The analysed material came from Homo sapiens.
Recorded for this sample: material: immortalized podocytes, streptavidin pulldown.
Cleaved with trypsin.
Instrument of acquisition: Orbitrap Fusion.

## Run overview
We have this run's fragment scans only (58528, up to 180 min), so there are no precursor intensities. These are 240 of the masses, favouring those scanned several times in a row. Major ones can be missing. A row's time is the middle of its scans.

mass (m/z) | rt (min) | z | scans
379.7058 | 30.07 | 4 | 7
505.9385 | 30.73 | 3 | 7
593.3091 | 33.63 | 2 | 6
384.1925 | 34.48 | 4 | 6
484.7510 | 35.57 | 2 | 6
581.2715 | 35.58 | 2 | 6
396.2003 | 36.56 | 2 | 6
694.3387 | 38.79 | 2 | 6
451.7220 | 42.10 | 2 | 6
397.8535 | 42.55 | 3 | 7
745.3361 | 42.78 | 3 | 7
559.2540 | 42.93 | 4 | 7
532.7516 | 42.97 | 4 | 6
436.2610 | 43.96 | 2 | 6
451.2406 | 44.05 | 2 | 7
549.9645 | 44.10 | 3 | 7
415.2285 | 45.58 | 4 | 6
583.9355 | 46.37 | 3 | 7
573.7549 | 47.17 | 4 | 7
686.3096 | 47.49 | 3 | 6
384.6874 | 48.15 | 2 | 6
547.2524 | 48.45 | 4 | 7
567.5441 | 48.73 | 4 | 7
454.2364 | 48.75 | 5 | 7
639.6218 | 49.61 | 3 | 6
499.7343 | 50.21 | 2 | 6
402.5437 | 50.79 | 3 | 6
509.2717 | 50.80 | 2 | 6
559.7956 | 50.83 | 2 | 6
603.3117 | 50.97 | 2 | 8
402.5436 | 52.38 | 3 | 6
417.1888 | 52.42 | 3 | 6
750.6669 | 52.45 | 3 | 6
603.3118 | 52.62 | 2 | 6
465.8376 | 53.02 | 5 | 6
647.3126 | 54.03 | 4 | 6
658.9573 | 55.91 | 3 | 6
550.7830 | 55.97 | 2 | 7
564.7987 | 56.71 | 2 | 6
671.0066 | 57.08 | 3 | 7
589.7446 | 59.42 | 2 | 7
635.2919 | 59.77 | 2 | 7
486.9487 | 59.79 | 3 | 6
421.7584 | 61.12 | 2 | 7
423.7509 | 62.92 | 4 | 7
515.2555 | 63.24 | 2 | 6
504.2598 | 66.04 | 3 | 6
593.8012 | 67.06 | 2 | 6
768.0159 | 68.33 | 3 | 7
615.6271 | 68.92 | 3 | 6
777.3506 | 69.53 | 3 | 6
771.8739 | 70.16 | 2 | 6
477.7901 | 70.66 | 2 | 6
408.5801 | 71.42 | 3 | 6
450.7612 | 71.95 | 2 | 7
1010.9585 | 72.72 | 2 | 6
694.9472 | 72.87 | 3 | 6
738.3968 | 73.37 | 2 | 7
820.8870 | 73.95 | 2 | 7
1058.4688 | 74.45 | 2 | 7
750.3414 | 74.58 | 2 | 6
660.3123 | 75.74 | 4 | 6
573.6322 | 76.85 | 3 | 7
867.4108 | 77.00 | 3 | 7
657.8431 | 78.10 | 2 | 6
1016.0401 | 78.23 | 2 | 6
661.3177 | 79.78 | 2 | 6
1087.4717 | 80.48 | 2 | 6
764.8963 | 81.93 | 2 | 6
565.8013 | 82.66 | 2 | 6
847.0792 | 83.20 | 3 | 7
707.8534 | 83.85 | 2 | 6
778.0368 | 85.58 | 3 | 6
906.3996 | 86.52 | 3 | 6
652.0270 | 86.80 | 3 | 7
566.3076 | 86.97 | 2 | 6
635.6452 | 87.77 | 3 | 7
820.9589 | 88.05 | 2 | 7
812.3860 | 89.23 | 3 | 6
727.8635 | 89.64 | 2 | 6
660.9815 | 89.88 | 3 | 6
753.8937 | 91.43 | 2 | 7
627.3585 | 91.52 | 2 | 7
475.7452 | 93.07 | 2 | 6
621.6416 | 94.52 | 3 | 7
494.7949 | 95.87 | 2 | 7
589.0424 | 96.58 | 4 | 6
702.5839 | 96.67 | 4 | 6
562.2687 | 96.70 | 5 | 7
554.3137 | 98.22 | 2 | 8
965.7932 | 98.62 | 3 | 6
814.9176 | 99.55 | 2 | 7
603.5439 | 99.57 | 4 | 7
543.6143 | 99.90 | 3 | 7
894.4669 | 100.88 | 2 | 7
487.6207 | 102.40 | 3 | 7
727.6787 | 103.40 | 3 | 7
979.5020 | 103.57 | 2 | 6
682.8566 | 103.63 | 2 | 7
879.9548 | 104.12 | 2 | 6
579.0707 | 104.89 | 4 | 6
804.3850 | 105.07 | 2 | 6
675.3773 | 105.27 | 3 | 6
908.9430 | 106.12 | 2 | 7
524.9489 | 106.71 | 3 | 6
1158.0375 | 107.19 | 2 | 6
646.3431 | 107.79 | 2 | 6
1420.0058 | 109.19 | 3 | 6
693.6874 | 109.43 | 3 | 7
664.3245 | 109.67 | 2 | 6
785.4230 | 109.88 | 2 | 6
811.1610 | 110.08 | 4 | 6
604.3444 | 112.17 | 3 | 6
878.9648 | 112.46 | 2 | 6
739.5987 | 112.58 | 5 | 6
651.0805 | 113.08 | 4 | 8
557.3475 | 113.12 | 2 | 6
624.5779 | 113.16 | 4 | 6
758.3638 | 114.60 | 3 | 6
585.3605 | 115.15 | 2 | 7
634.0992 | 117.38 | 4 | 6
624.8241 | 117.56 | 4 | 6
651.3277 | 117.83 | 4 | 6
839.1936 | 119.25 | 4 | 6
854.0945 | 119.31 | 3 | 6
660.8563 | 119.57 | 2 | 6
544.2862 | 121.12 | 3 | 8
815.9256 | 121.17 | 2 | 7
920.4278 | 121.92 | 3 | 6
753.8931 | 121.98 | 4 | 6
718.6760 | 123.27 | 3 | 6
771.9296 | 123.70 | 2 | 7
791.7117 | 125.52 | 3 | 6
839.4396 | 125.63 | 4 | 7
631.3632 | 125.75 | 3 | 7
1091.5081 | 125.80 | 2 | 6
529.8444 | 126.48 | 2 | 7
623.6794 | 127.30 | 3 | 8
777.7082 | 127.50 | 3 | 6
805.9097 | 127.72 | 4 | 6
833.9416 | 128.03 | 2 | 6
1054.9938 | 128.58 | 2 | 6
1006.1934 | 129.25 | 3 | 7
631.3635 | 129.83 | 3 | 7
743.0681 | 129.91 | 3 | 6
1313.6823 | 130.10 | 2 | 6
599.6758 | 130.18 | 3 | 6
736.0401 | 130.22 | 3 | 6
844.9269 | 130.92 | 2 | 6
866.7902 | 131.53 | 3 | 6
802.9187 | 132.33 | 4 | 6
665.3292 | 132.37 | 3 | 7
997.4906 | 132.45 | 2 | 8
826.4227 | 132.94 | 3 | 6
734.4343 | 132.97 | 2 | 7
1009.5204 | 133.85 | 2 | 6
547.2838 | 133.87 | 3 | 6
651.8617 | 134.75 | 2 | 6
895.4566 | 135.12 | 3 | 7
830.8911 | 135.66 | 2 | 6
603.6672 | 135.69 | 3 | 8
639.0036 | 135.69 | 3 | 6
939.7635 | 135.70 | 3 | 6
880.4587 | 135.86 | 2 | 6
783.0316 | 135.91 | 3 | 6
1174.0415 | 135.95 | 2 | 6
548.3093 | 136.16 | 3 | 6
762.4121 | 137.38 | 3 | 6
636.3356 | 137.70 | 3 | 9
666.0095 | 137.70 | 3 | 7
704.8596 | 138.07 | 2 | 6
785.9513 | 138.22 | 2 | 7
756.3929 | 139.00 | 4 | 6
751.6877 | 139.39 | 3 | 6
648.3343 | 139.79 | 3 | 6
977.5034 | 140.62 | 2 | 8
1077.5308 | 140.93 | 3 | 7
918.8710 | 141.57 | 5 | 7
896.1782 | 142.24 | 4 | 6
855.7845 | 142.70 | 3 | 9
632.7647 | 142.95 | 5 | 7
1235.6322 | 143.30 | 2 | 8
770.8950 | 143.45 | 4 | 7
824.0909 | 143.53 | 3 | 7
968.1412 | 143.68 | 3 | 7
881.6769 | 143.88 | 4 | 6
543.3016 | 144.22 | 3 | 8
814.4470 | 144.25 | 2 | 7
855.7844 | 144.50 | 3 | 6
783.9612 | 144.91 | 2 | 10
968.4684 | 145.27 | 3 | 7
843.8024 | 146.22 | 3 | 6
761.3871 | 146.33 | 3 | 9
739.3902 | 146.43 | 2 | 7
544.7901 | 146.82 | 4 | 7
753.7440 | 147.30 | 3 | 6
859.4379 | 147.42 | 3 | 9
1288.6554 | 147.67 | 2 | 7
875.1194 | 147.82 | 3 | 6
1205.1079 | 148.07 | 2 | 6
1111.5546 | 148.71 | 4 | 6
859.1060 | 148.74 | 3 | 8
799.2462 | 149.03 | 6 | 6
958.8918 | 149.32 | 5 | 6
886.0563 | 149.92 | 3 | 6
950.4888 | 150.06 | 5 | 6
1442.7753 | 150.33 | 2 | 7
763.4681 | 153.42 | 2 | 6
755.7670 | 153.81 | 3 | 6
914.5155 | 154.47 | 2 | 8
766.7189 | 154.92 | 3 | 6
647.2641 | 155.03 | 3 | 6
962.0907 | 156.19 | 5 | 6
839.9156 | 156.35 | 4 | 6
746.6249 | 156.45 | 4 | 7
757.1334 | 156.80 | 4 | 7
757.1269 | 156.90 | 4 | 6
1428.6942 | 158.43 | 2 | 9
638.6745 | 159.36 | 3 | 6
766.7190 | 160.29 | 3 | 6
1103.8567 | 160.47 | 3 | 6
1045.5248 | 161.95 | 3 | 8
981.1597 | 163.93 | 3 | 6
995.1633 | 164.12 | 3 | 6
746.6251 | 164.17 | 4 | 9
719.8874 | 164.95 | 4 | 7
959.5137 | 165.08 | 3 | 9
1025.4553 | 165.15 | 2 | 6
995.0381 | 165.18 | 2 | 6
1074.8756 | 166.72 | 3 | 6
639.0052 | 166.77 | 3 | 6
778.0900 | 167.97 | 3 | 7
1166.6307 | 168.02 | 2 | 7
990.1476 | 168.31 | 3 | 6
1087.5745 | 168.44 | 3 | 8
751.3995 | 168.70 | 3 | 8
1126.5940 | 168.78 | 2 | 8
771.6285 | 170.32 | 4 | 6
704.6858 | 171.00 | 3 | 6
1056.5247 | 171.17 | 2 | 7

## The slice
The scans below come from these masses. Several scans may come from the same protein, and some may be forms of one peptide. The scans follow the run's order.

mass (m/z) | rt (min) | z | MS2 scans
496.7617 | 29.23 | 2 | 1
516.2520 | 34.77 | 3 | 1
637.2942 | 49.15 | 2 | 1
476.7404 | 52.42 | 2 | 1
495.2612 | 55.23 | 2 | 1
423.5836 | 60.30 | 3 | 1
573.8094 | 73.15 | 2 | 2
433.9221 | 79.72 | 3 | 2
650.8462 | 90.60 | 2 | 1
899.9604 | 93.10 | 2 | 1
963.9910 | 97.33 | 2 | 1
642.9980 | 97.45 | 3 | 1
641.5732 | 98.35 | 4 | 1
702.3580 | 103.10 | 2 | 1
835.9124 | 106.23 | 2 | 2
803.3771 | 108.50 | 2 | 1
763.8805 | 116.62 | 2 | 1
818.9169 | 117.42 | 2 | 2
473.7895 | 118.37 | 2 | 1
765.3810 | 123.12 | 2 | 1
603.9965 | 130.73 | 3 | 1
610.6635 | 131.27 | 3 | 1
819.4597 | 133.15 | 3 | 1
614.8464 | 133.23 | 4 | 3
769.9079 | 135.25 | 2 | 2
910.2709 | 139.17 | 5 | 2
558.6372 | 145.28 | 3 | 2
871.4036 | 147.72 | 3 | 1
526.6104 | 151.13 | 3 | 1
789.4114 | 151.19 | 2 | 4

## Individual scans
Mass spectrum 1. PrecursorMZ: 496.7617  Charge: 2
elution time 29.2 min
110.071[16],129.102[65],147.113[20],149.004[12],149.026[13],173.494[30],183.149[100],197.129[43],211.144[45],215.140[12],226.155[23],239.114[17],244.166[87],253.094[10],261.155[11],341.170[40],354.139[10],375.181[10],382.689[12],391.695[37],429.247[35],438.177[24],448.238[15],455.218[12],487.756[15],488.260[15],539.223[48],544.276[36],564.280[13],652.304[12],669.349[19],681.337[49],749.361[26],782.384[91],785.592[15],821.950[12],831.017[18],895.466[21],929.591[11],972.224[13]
Peptide candidates:
1. PLTHDGQPK	high
Protein: HMG box transcription factor BBX (BBX, Q8WY36)
What each peak is: y1 at 147.113, y2 at 244.166, y4 at 429.247, y5 at 544.276, y6 at 681.337, y6²⁺ at 341.170, y7 at 782.384, y7²⁺ at 391.695, y8 at 895.466, y8²⁺ at 448.238, b2 at 211.144, b5 at 564.280, b7 at 749.361, b7²⁺ at 375.181, y1-H2O at 129.102, y2-H2O at 226.155, y7-H2O²⁺ at 382.689, a2 at 183.149, precursor-H2O²⁺ at 487.756, int(LT-H2O) at 197.129, int(LT) at 215.140, int(TH) at 239.114, int(HD) at 253.094, int(THD) at 354.139, int(HDGQ) at 438.177, Imm-H at 110.071, precursor-H2O²⁺ isotope at 488.260

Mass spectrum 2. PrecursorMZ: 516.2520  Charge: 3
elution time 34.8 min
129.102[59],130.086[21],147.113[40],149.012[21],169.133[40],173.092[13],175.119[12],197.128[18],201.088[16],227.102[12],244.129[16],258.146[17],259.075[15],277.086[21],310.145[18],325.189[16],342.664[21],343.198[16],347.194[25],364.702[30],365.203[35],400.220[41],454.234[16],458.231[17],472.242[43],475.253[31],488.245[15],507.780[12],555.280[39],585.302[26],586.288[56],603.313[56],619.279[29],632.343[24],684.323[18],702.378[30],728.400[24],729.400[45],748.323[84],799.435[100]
Peptide candidates:
1. KDVEM(+15.99)EPVQQAEK	high
Protein: Rho-associated protein kinase 1 (ROCK1, Q13464)
What each peak is: y1 at 147.113, y3 at 347.194, y4 at 475.253, y5 at 603.313, y6 at 702.378, y7 at 799.435, y7²⁺ at 400.220, b2 at 244.129, b3 at 343.198, b4 at 472.242, b5 at 619.279, b5²⁺ at 310.145, b6 at 748.323, y1-H2O at 129.102, y1-NH3 at 130.086, y2-H2O at 258.146, y4-NH3 at 458.231, y5-H2O at 585.302, y5-NH3 at 586.288, b2-NH3 at 227.102, b3-H2O at 325.189, b4-H2O at 454.234, b5-CH4SO at 555.280, b6-CH4SO at 684.323, int(PV-CO) at 169.133, int(AE-CO) at 173.092, int(PV) at 197.128, int(AE) at 201.088, int(EM(+15.99)-H2O) at 259.075, int(EM(+15.99)) at 277.086

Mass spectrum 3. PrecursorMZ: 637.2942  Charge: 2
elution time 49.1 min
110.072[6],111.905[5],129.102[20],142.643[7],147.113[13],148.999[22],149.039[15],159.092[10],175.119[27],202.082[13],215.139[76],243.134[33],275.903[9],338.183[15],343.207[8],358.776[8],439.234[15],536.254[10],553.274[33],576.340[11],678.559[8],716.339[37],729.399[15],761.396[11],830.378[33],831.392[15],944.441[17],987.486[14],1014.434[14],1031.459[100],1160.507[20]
Peptide candidates:
1. LESNNYNTYR	high
Protein: Fibroblast growth factor 2 (FGF2, P09038)
What each peak is: y1 at 175.119, y2 at 338.183, y3 at 439.234, y4 at 553.274, y5 at 716.339, y6 at 830.378, y8 at 1031.459, y9 at 1160.507, b2 at 243.134, y4-NH3 at 536.254, y8-NH3 at 1014.434, a2 at 215.139, int(SN) at 202.082

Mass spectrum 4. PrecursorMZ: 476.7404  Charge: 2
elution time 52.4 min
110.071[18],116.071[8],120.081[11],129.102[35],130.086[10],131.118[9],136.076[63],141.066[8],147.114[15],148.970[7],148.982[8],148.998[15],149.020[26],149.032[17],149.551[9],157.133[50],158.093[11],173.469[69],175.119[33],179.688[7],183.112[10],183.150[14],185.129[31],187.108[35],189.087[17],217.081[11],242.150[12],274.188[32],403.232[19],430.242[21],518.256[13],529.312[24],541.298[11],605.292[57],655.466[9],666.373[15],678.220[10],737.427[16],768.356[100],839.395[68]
Peptide candidates:
1. IAYSDEVR	high
Protein: Vesicle transport through interaction with t-SNAREs homolog 1A (VTI1A, Q96AJ9)
What each peak is: y1 at 175.119, y2 at 274.188, y3 at 403.232, y4 at 518.256, y5 at 605.292, y6 at 768.356, y7 at 839.395, b2 at 185.129, y1-NH3 at 158.093, a2 at 157.133, Imm-Y at 136.076

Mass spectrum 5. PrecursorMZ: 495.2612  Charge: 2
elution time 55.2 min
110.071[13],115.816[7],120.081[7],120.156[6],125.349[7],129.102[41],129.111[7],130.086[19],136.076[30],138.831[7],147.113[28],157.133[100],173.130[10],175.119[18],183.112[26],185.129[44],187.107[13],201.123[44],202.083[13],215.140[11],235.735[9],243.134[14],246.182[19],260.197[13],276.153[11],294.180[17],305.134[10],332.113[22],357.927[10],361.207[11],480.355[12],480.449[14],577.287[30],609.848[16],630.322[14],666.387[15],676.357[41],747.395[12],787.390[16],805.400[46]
Peptide candidates:
1. ALEVSEDVK	high
Protein: Melanoma-associated antigen D2 (MAGED2, Q9UNF1)
What each peak is: y1 at 147.113, y2 at 246.182, y3 at 361.207, y5 at 577.287, y6 at 676.357, y7 at 805.400, b2 at 185.129, y1-H2O at 129.102, y1-NH3 at 130.086, y7-H2O at 787.390, a2 at 157.133, int(VS) at 187.107, int(LE-CO) at 215.140, int(LE) at 243.134, int(SED) at 332.113

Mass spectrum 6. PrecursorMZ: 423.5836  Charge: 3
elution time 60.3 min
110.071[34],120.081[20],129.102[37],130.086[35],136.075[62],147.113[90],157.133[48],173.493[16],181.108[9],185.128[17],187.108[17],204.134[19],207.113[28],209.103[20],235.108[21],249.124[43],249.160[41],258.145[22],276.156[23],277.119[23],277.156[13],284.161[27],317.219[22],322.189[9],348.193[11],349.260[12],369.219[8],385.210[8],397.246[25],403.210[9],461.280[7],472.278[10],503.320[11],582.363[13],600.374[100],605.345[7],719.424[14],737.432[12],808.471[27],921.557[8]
Peptide candidates:
1. ILPHLYLGSQK	fairly high
Protein: Dual specificity protein phosphatase 8 (DUSP8, Q13202)
What each peak is: y1 at 147.113, y6²⁺ at 348.193, y7 at 808.471, b4 at 461.280, b6 at 737.432, b6²⁺ at 369.219, y1-H2O at 129.102, y1-NH3 at 130.086, y2-NH3 at 258.145, b6-H2O at 719.424, Imm-H at 110.071, Imm-Y at 136.075

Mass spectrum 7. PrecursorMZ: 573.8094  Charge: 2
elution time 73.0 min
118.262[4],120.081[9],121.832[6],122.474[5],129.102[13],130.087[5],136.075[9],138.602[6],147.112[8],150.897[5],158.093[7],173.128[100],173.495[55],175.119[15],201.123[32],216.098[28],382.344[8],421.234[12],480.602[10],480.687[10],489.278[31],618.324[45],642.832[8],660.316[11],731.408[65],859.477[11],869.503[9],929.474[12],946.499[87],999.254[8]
Peptide candidates:
1. SISQLESLNR	high
Protein: Rho-associated protein kinase 1 (ROCK1, Q13464)
What each peak is: y1 at 175.119, y4 at 489.278, y5 at 618.324, y6 at 731.408, y7 at 859.477, y8 at 946.499, b2 at 201.123, y1-NH3 at 158.093, y7-H2O²⁺ at 421.234, y8-NH3 at 929.474, a2 at 173.128, int(SQ) at 216.098

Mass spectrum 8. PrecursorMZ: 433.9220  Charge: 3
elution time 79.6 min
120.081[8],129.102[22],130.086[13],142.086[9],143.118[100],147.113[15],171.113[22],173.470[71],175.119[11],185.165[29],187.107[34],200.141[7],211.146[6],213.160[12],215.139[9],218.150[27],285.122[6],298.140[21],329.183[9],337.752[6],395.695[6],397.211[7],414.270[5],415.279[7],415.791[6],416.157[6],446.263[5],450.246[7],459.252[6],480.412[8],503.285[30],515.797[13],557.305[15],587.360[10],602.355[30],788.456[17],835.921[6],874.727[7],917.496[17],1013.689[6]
Peptide candidates:
1. GIVLEK(+58.01)VGVEAK	medium
Protein: Small ribosomal subunit protein uS12 (RPS23, P62266), if the peptide is right
What each peak is: y1 at 147.113, y2 at 218.150, y4 at 446.263, y5 at 503.285, y6 at 602.355, y7 at 788.456, y8 at 917.496, y8²⁺ at 459.252, y9²⁺ at 515.797, b2 at 171.113, y1-H2O at 129.102, y1-NH3 at 130.086, y2-H2O at 200.141, y3-H2O at 329.183, y8-H2O²⁺ at 450.246, a2 at 143.118, int(IV-CO) at 185.165, int(IV) at 213.160

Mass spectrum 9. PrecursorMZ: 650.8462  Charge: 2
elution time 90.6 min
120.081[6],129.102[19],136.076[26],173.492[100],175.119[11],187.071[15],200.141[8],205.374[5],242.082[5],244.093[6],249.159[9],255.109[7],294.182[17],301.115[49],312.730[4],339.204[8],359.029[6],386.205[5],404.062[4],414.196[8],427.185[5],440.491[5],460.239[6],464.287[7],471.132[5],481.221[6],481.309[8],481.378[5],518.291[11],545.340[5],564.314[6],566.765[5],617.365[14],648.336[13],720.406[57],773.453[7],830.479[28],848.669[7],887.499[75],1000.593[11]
Peptide candidates:
1. (+27.99)-NTGLTQEAGILR	very low
Protein: Uncharacterized protein SPEM3 (SPEM3, A0A1B0GUW6), if the peptide is right
What each peak is: y1 at 175.119, y8 at 887.499, y9 at 1000.593, b2 at 244.093, b3 at 301.115, b4 at 414.196, a4 at 386.205

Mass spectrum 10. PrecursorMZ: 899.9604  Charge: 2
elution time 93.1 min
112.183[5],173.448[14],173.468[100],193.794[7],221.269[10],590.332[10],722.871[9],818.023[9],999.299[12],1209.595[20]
Peptide candidates:
1. KFNSLPQYSPVTFDR	low
Protein: HMG box transcription factor BBX (BBX, Q8WY36), if the peptide is right
What each peak is: y10 at 1209.595, b5 at 590.332

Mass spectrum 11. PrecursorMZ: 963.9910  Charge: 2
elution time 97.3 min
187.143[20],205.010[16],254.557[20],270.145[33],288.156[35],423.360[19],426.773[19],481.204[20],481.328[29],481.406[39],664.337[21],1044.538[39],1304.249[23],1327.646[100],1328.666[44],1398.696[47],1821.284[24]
Peptide candidates:
1. SVTIQAPGEPLLDNESTR	low
Protein: Vang-like protein 2 (VANGL2, Q9ULK5), if the peptide is right
What each peak is: y9 at 1044.538, y12 at 1327.646, y12²⁺ at 664.337, y13 at 1398.696, b3 at 288.156, b3-H2O at 270.145

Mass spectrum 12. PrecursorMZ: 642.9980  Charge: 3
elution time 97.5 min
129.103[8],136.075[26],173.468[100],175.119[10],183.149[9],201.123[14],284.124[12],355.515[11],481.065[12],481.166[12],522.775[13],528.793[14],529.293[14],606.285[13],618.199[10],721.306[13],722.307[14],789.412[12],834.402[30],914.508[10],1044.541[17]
Peptide candidates:
1. SVTIQAPGEPLLDNESTR	fairly high
Protein: Vang-like protein 2 (VANGL2, Q9ULK5)
What each peak is: y1 at 175.119, y5 at 606.285, y6 at 721.306, y7 at 834.402, y9 at 1044.541, y9²⁺ at 522.775, b5 at 529.293, int(PGE) at 284.124

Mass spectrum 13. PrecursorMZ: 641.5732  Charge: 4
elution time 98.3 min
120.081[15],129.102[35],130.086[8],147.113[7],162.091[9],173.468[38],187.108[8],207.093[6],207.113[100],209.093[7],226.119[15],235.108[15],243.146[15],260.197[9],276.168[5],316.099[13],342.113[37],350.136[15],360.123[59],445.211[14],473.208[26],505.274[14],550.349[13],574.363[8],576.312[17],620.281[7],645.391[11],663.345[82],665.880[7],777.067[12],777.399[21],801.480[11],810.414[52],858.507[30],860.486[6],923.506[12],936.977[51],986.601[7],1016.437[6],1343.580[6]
Peptide candidates:
1. SFDVNKPGC(+58.01)EVDDLKGGVAGGSILK	fairly high
Protein: Eukaryotic translation initiation factor 2 subunit 3 (EIF2S3, P41091) (or a close relative)
What each peak is: y1 at 147.113, y2 at 260.197, y6 at 574.363, y7 at 645.391, y9 at 801.480, y10 at 858.507, y11 at 986.601, y12²⁺ at 550.349, y19²⁺ at 936.977, y23³⁺ at 777.067, b2 at 235.108, b3 at 350.136, y1-H2O at 129.102, y1-NH3 at 130.086, a2 at 207.113, int(KGG) at 243.146, int(PGC(+58.01)) at 316.099, Imm-F at 120.081, y23³⁺ isotope at 777.399

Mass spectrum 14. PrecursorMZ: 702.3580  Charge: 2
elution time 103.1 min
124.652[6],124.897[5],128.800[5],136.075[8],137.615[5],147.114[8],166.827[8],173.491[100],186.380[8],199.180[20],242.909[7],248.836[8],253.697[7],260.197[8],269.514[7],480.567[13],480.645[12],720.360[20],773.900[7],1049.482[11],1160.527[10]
Peptide candidates:
1. ILQDDVAC(+58.01)DIIK	fairly high
Protein: KRR1 small subunit processome component homolog (KRR1, Q13601)
What each peak is: y1 at 147.114, y2 at 260.197, y6 at 720.360, y9 at 1049.482, y10-NH3 at 1160.527, a2 at 199.180

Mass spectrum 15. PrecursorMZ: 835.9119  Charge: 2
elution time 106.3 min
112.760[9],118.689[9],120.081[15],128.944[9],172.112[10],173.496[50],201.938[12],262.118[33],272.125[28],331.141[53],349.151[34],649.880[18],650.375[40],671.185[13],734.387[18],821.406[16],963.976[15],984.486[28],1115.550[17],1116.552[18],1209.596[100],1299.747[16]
Peptide candidates:
1. FNSLPQYSPVTFDR	fairly high
Protein: HMG box transcription factor BBX (BBX, Q8WY36)
What each peak is: y6 at 734.387, y7 at 821.406, y8 at 984.486, y10 at 1209.596, b2 at 262.118, b3 at 349.151, b3-H2O at 331.141, b10-H2O at 1115.550, b10-NH3 at 1116.552, Imm-F at 120.081

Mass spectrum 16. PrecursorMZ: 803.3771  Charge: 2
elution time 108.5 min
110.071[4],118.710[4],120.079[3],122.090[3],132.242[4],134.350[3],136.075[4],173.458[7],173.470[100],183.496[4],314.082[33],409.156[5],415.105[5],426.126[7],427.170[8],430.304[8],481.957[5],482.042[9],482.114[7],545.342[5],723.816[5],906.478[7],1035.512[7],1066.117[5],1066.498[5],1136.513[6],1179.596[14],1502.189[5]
Peptide candidates:
1. KC(+58.01)HLC(+58.01)MESIVQAK	low
Protein: Ankyrin repeat domain-containing protein 17 (ANKRD17, O75179), if the peptide is right
What each peak is: y9 at 1066.498, y10 at 1179.596, b3 at 427.170, Imm-H at 110.071

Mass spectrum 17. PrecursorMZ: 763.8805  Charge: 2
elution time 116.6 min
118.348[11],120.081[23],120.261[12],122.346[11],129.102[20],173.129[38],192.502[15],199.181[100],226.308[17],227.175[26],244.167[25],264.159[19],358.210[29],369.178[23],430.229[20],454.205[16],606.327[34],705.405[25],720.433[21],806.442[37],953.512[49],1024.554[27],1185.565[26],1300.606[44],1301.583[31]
Peptide candidates:
1. IIDC(+58.01)AFTVTFNPK	high
Protein: Methionine aminopeptidase 2 (METAP2, P50579)
What each peak is: y2 at 244.167, y3 at 358.210, y5 at 606.327, y6 at 705.405, y7 at 806.442, y8 at 953.512, y9 at 1024.554, y10 at 1185.565, y11 at 1300.606, b2 at 227.175, y1-H2O at 129.102, a2 at 199.181, Imm-F at 120.081

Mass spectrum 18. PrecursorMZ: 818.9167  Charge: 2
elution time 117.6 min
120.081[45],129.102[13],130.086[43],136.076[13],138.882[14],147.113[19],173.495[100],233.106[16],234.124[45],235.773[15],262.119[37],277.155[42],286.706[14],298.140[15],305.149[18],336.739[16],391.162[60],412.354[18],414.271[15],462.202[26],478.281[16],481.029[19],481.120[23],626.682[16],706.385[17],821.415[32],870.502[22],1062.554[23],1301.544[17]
Peptide candidates:
1. NFEALQIDDIM(+15.99)AIK	high
Protein: HMG box transcription factor BBX (BBX, Q8WY36)
What each peak is: y1 at 147.113, y6 at 706.385, y7 at 821.415, y9 at 1062.554, b2 at 262.119, b3 at 391.162, b4 at 462.202, y1-H2O at 129.102, y1-NH3 at 130.086, y4-CH4SO at 414.271, y8-CH4SO at 870.502, a2 at 234.124, Imm-F at 120.081

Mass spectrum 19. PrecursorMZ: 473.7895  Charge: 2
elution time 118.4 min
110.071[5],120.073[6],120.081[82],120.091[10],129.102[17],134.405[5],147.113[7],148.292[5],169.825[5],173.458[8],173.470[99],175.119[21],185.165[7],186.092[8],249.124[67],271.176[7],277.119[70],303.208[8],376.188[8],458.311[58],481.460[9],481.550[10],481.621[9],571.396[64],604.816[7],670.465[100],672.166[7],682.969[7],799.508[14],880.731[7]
Peptide candidates:
1. FEVLGLLR	high
Protein: Short transient receptor potential channel 4 (TRPC4, Q9UBN4)
What each peak is: y1 at 175.119, y4 at 458.311, y5 at 571.396, y6 at 670.465, y7 at 799.508, b2 at 277.119, b3 at 376.188, y2-NH3 at 271.176, a2 at 249.124, Imm-F at 120.081

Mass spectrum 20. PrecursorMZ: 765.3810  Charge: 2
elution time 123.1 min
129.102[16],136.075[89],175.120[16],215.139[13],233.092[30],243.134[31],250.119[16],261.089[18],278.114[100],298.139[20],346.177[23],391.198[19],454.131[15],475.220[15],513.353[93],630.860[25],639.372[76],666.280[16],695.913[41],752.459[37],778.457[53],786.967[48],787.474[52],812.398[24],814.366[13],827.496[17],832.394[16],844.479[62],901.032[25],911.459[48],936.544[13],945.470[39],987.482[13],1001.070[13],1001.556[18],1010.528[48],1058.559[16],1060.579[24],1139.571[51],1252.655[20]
Peptide candidates:
1. YNIEVVC(+58.01)EYIVK	fairly high
Protein: Eukaryotic translation initiation factor 2 subunit 3 (EIF2S3, P41091) (or a close relative)
What each peak is: y7 at 911.459, y8 at 1010.528, y9 at 1139.571, y10 at 1252.655, b2 at 278.114, b3 at 391.198, y1-H2O at 129.102, b2-NH3 at 261.089, a2 at 250.119, int(C(+58.01)EY) at 454.131, Imm-Y at 136.075

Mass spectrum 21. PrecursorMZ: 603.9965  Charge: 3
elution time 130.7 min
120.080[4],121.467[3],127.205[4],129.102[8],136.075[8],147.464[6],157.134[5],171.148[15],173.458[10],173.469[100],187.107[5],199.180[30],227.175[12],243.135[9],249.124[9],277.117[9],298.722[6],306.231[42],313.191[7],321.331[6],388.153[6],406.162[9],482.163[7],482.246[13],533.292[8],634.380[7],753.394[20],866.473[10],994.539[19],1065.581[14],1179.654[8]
Peptide candidates:
1. LLEFELAQLTK(+58.01)QYR	very low
Protein: Rho-associated protein kinase 1 (ROCK1, Q13464), if the peptide is right
What each peak is: y5 at 753.394, y6 at 866.473, y7 at 994.539, y8 at 1065.581, y8²⁺ at 533.292, b2 at 227.175, a2 at 199.180, int(LAQ) at 313.191, int(EFE-H2O) at 388.153, int(EFE) at 406.162, Imm-F at 120.080, Imm-Y at 136.075

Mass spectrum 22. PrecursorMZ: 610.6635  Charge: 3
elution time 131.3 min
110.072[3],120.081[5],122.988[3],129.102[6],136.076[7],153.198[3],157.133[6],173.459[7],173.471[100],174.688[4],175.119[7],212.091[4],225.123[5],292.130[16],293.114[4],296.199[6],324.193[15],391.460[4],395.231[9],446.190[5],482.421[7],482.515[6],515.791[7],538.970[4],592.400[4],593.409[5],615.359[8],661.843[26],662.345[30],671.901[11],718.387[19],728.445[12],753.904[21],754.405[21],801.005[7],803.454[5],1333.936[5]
Peptide candidates:
1. (-17.03)-QLVAIYEVLKDDERR	fairly high
Protein: DnaJ homolog subfamily C member 1 (DNAJC1, Q96KC8)
What each peak is: y1 at 175.119, y8²⁺ at 515.791, y10²⁺ at 661.843, y11²⁺ at 718.387, y12²⁺ at 753.904, b2 at 225.123, b3 at 324.193, b4 at 395.231, a3 at 296.199, Imm-Y at 136.076, y10²⁺ isotope at 662.345, y12²⁺ isotope at 754.405

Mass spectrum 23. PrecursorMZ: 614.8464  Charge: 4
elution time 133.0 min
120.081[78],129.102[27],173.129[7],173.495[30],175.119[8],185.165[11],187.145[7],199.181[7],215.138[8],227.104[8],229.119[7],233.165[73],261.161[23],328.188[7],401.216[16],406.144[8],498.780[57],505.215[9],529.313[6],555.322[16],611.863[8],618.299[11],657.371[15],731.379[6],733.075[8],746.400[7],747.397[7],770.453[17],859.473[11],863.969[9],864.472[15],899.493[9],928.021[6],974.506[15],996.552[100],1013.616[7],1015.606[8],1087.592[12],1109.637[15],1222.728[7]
Peptide candidates:
1. FLEVIKPFC(+58.01)VILPEIQKPER	high
Protein: Protein transport protein Sec61 subunit alpha isoform 1 (SEC61A1, P61619)
What each peak is: y1 at 175.119, y3 at 401.216, y4 at 529.313, y5 at 657.371, y6 at 770.453, y7 at 899.493, y8 at 996.552, y8²⁺ at 498.780, y9 at 1109.637, y9²⁺ at 555.322, y10 at 1222.728, y10²⁺ at 611.863, y14²⁺ at 863.969, y15²⁺ at 928.021, b2 at 261.161, a2 at 233.165, int(PE) at 227.104, int(EV) at 229.119, int(PFC(+58.01)) at 406.144, int(PFC(+58.01)V) at 505.215, int(PFC(+58.01)VI) at 618.299, int(PFC(+58.01)VIL) at 731.379, Imm-F at 120.081, y14²⁺ isotope at 864.472

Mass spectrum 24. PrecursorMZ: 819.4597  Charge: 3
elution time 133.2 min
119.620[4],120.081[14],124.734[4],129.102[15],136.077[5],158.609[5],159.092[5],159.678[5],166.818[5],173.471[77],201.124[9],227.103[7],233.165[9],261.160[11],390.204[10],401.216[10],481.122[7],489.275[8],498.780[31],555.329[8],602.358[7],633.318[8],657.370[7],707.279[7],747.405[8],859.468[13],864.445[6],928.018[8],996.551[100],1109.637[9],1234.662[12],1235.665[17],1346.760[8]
Same neutral mass as scan 23, in a different charge state and at about the same time. Shared peaks include scan 23's b2, y3, y5, y8, y8²⁺, y9 and y15²⁺.
Peptide candidates:
1. FLEVIKPFC(+58.01)VILPEIQKPER	fairly high
Protein: Protein transport protein Sec61 subunit alpha isoform 1 (SEC61A1, P61619)
What each peak is: y3 at 401.216, y5 at 657.370, y8 at 996.551, y8²⁺ at 498.780, y9 at 1109.637, y15²⁺ at 928.018, b2 at 261.160, b3 at 390.204, b4 at 489.275, b5 at 602.358, b10 at 1234.662, a2 at 233.165, int(PE) at 227.103, Imm-F at 120.081, b10 isotope at 1235.665

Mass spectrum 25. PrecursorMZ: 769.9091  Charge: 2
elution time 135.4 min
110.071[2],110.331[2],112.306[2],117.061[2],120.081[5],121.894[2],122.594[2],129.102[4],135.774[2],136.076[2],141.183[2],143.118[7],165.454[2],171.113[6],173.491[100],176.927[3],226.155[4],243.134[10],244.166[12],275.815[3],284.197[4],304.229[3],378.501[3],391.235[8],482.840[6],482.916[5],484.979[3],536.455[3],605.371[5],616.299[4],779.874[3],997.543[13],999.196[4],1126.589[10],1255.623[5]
Peptide candidates:
1. GLLEESSFATLFPK	high
Protein: KRR1 small subunit processome component homolog (KRR1, Q13601)
What each peak is: y2 at 244.166, y3 at 391.235, y5 at 605.371, y9 at 997.543, y10 at 1126.589, y11 at 1255.623, b2 at 171.113, b3 at 284.197, y1-H2O at 129.102, y2-H2O at 226.155, a2 at 143.118, Imm-F at 120.081

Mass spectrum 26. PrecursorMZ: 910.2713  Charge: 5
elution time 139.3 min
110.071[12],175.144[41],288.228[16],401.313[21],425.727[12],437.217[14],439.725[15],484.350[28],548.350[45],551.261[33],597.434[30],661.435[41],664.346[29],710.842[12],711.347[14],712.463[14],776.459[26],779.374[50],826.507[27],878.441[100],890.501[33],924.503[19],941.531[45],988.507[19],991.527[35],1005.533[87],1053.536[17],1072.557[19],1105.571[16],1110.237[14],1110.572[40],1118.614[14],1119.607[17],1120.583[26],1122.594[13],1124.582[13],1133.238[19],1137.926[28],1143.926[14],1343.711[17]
Peptide candidates:
1. GEVYQLDILDTSGNHPFPAMRRLSILTGDVFILVFS(+27.99)LDNR	very low
Protein: Dexamethasone-induced Ras-related protein 1 (RASD1, Q9Y272), if the peptide is right
What each peak is: y6 at 779.374, y7 at 878.441, y7²⁺ at 439.725, y8 at 991.527, Imm-H at 110.071

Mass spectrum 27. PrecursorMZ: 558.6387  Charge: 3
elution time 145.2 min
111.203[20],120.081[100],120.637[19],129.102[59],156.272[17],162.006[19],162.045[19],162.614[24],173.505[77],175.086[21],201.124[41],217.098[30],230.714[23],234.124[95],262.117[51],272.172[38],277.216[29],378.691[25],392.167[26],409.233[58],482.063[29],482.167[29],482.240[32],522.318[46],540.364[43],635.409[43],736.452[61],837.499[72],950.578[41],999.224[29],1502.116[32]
Peptide candidates:
1. NFSLFDLTTLIHPR	high
Protein: Short transient receptor potential channel 4 (TRPC4, Q9UBN4)
What each peak is: y2 at 272.172, y3 at 409.233, y4 at 522.318, y5 at 635.409, y6 at 736.452, y7 at 837.499, y8 at 950.578, b2 at 262.117, a2 at 234.124, int(SL) at 201.124, Imm-F at 120.081

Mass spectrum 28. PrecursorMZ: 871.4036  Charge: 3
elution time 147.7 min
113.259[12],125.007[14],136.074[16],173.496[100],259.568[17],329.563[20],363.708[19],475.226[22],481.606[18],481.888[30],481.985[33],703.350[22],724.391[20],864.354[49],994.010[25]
Peptide candidates:
1. KEPEAFDWSPVVTYVC(+58.01)DLEGNR	low
Protein: Nicotinamide N-methyltransferase (NNMT, P40261), if the peptide is right
What each peak is: y4 at 475.226, y6 at 703.350, y7 at 864.354, Imm-Y at 136.074

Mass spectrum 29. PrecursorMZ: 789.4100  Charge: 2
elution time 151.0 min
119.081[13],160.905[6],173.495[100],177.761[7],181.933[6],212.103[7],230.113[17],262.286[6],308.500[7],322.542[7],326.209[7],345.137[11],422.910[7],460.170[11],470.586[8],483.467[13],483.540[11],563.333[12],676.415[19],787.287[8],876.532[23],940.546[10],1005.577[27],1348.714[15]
Peptide candidates:
1. TQDDIETVLQLFR	high
Protein: KN motif and ankyrin repeat domain-containing protein 2 (KANK2, Q63ZY3)
What each peak is: y4 at 563.333, y5 at 676.415, y7 at 876.532, y8 at 1005.577, y11 at 1348.714, b2 at 230.113, b3 at 345.137, b4 at 460.170, b2-H2O at 212.103

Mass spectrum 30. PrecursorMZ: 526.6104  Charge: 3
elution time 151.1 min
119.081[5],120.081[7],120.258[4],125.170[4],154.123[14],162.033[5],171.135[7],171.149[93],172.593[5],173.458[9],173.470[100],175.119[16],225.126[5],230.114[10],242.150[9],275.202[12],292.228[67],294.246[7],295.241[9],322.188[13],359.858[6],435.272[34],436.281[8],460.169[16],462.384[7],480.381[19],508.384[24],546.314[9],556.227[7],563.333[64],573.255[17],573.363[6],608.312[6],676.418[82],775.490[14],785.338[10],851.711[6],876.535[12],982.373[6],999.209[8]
Same neutral mass as scan 29, in a different charge state and at about the same time. The peaks in common include that scan's b2, b4, y4, y5 and y7.
Peptide candidates:
1. TQDDIETVLQLFR	high
Protein: KN motif and ankyrin repeat domain-containing protein 2 (KANK2, Q63ZY3)
What each peak is: y1 at 175.119, y2 at 322.188, y3 at 435.272, y4 at 563.333, y5 at 676.418, y6 at 775.490, y7 at 876.535, b2 at 230.114, b4 at 460.169, b5 at 573.255, b5-NH3 at 556.227, b7-H2O at 785.338, int(LQ) at 242.150, Imm-F at 120.081

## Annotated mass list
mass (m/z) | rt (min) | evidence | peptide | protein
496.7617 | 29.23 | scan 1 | PLTHDGQPK | BBX
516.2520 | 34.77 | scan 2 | KDVEM(+15.99)EPVQQAEK | ROCK1
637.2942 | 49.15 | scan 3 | LESNNYNTYR | FGF2
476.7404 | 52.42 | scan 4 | IAYSDEVR | VTI1A
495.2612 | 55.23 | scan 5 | ALEVSEDVK | MAGED2
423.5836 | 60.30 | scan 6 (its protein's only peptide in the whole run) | ILPHLYLGSQK | DUSP8 (rests on one peptide)
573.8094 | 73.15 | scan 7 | SISQLESLNR | ROCK1
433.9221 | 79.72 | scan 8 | GIVLEK(+58.01)VGVEAK (uncertain) | RPS23, if the peptide is right
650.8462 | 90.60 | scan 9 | (+27.99)-NTGLTQEAGILR (only a guess) | SPEM3, if the peptide is right
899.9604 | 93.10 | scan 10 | KFNSLPQYSPVTFDR (uncertain) | BBX, if the peptide is right
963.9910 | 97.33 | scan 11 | SVTIQAPGEPLLDNESTR (uncertain) | VANGL2, if the peptide is right
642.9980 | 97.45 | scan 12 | SVTIQAPGEPLLDNESTR | VANGL2
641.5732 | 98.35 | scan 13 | SFDVNKPGC(+58.01)EVDDLKGGVAGGSILK | EIF2S3 (or a close relative)
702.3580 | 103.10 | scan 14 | ILQDDVAC(+58.01)DIIK | KRR1
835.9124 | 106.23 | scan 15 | FNSLPQYSPVTFDR | BBX
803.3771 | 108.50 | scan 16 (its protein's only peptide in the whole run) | KC(+58.01)HLC(+58.01)MESIVQAK (uncertain) | ANKRD17, if the peptide is right (rests on one peptide)
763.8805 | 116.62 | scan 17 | IIDC(+58.01)AFTVTFNPK | METAP2
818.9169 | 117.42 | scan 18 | NFEALQIDDIM(+15.99)AIK | BBX
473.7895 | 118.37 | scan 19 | FEVLGLLR | TRPC4
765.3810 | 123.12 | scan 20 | YNIEVVC(+58.01)EYIVK | EIF2S3 (or a close relative)
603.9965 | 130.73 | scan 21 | LLEFELAQLTK(+58.01)QYR (only a guess) | ROCK1, if the peptide is right
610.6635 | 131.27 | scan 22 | (-17.03)-QLVAIYEVLKDDERR | DNAJC1
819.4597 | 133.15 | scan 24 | FLEVIKPFC(+58.01)VILPEIQKPER | SEC61A1
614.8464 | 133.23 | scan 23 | FLEVIKPFC(+58.01)VILPEIQKPER | SEC61A1
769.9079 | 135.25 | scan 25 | GLLEESSFATLFPK | KRR1
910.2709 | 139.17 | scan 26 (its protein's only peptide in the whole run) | GEVYQLDILDTSGNHPFPAMRRLSILTGDVFILVFS(+27.99)LDNR (only a guess) | RASD1, if the peptide is right (rests on one peptide)
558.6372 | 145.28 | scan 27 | NFSLFDLTTLIHPR | TRPC4
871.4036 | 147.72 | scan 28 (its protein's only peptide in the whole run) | KEPEAFDWSPVVTYVC(+58.01)DLEGNR (uncertain) | NNMT, if the peptide is right (rests on one peptide)
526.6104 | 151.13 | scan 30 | TQDDIETVLQLFR | KANK2
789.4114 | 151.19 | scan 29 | TQDDIETVLQLFR | KANK2

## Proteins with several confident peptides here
- Scans 1, 15 and 18: 3 peptides of HMG box transcription factor BBX (BBX, Q8WY36). These scans cover residues 372-385, 697-710 and 919-927 of its 941 residues. Scan 10 may belong here too.
- Scans 2 and 7: 2 peptides of Rho-associated protein kinase 1 (ROCK1, Q13464). These scans cover residues 574-583 and 1208-1220 of its 1354 residues. Scan 21 may belong here too.
- Scans 13 and 20: 2 peptides of Eukaryotic translation initiation factor 2 subunit 3 (EIF2S3, P41091). These scans cover residues 230-241 and 261-285 of its 472 residues. Each could also come from a close relative.
- Scans 14 and 25: 2 peptides of KRR1 small subunit processome component homolog (KRR1, Q13601). These scans cover residues 53-66 and 135-146 of its 381 residues.
- Scans 19 and 27: 2 peptides of Short transient receptor potential channel 4 (TRPC4, Q9UBN4). These scans cover residues 748-755 and 793-806 of its 977 residues.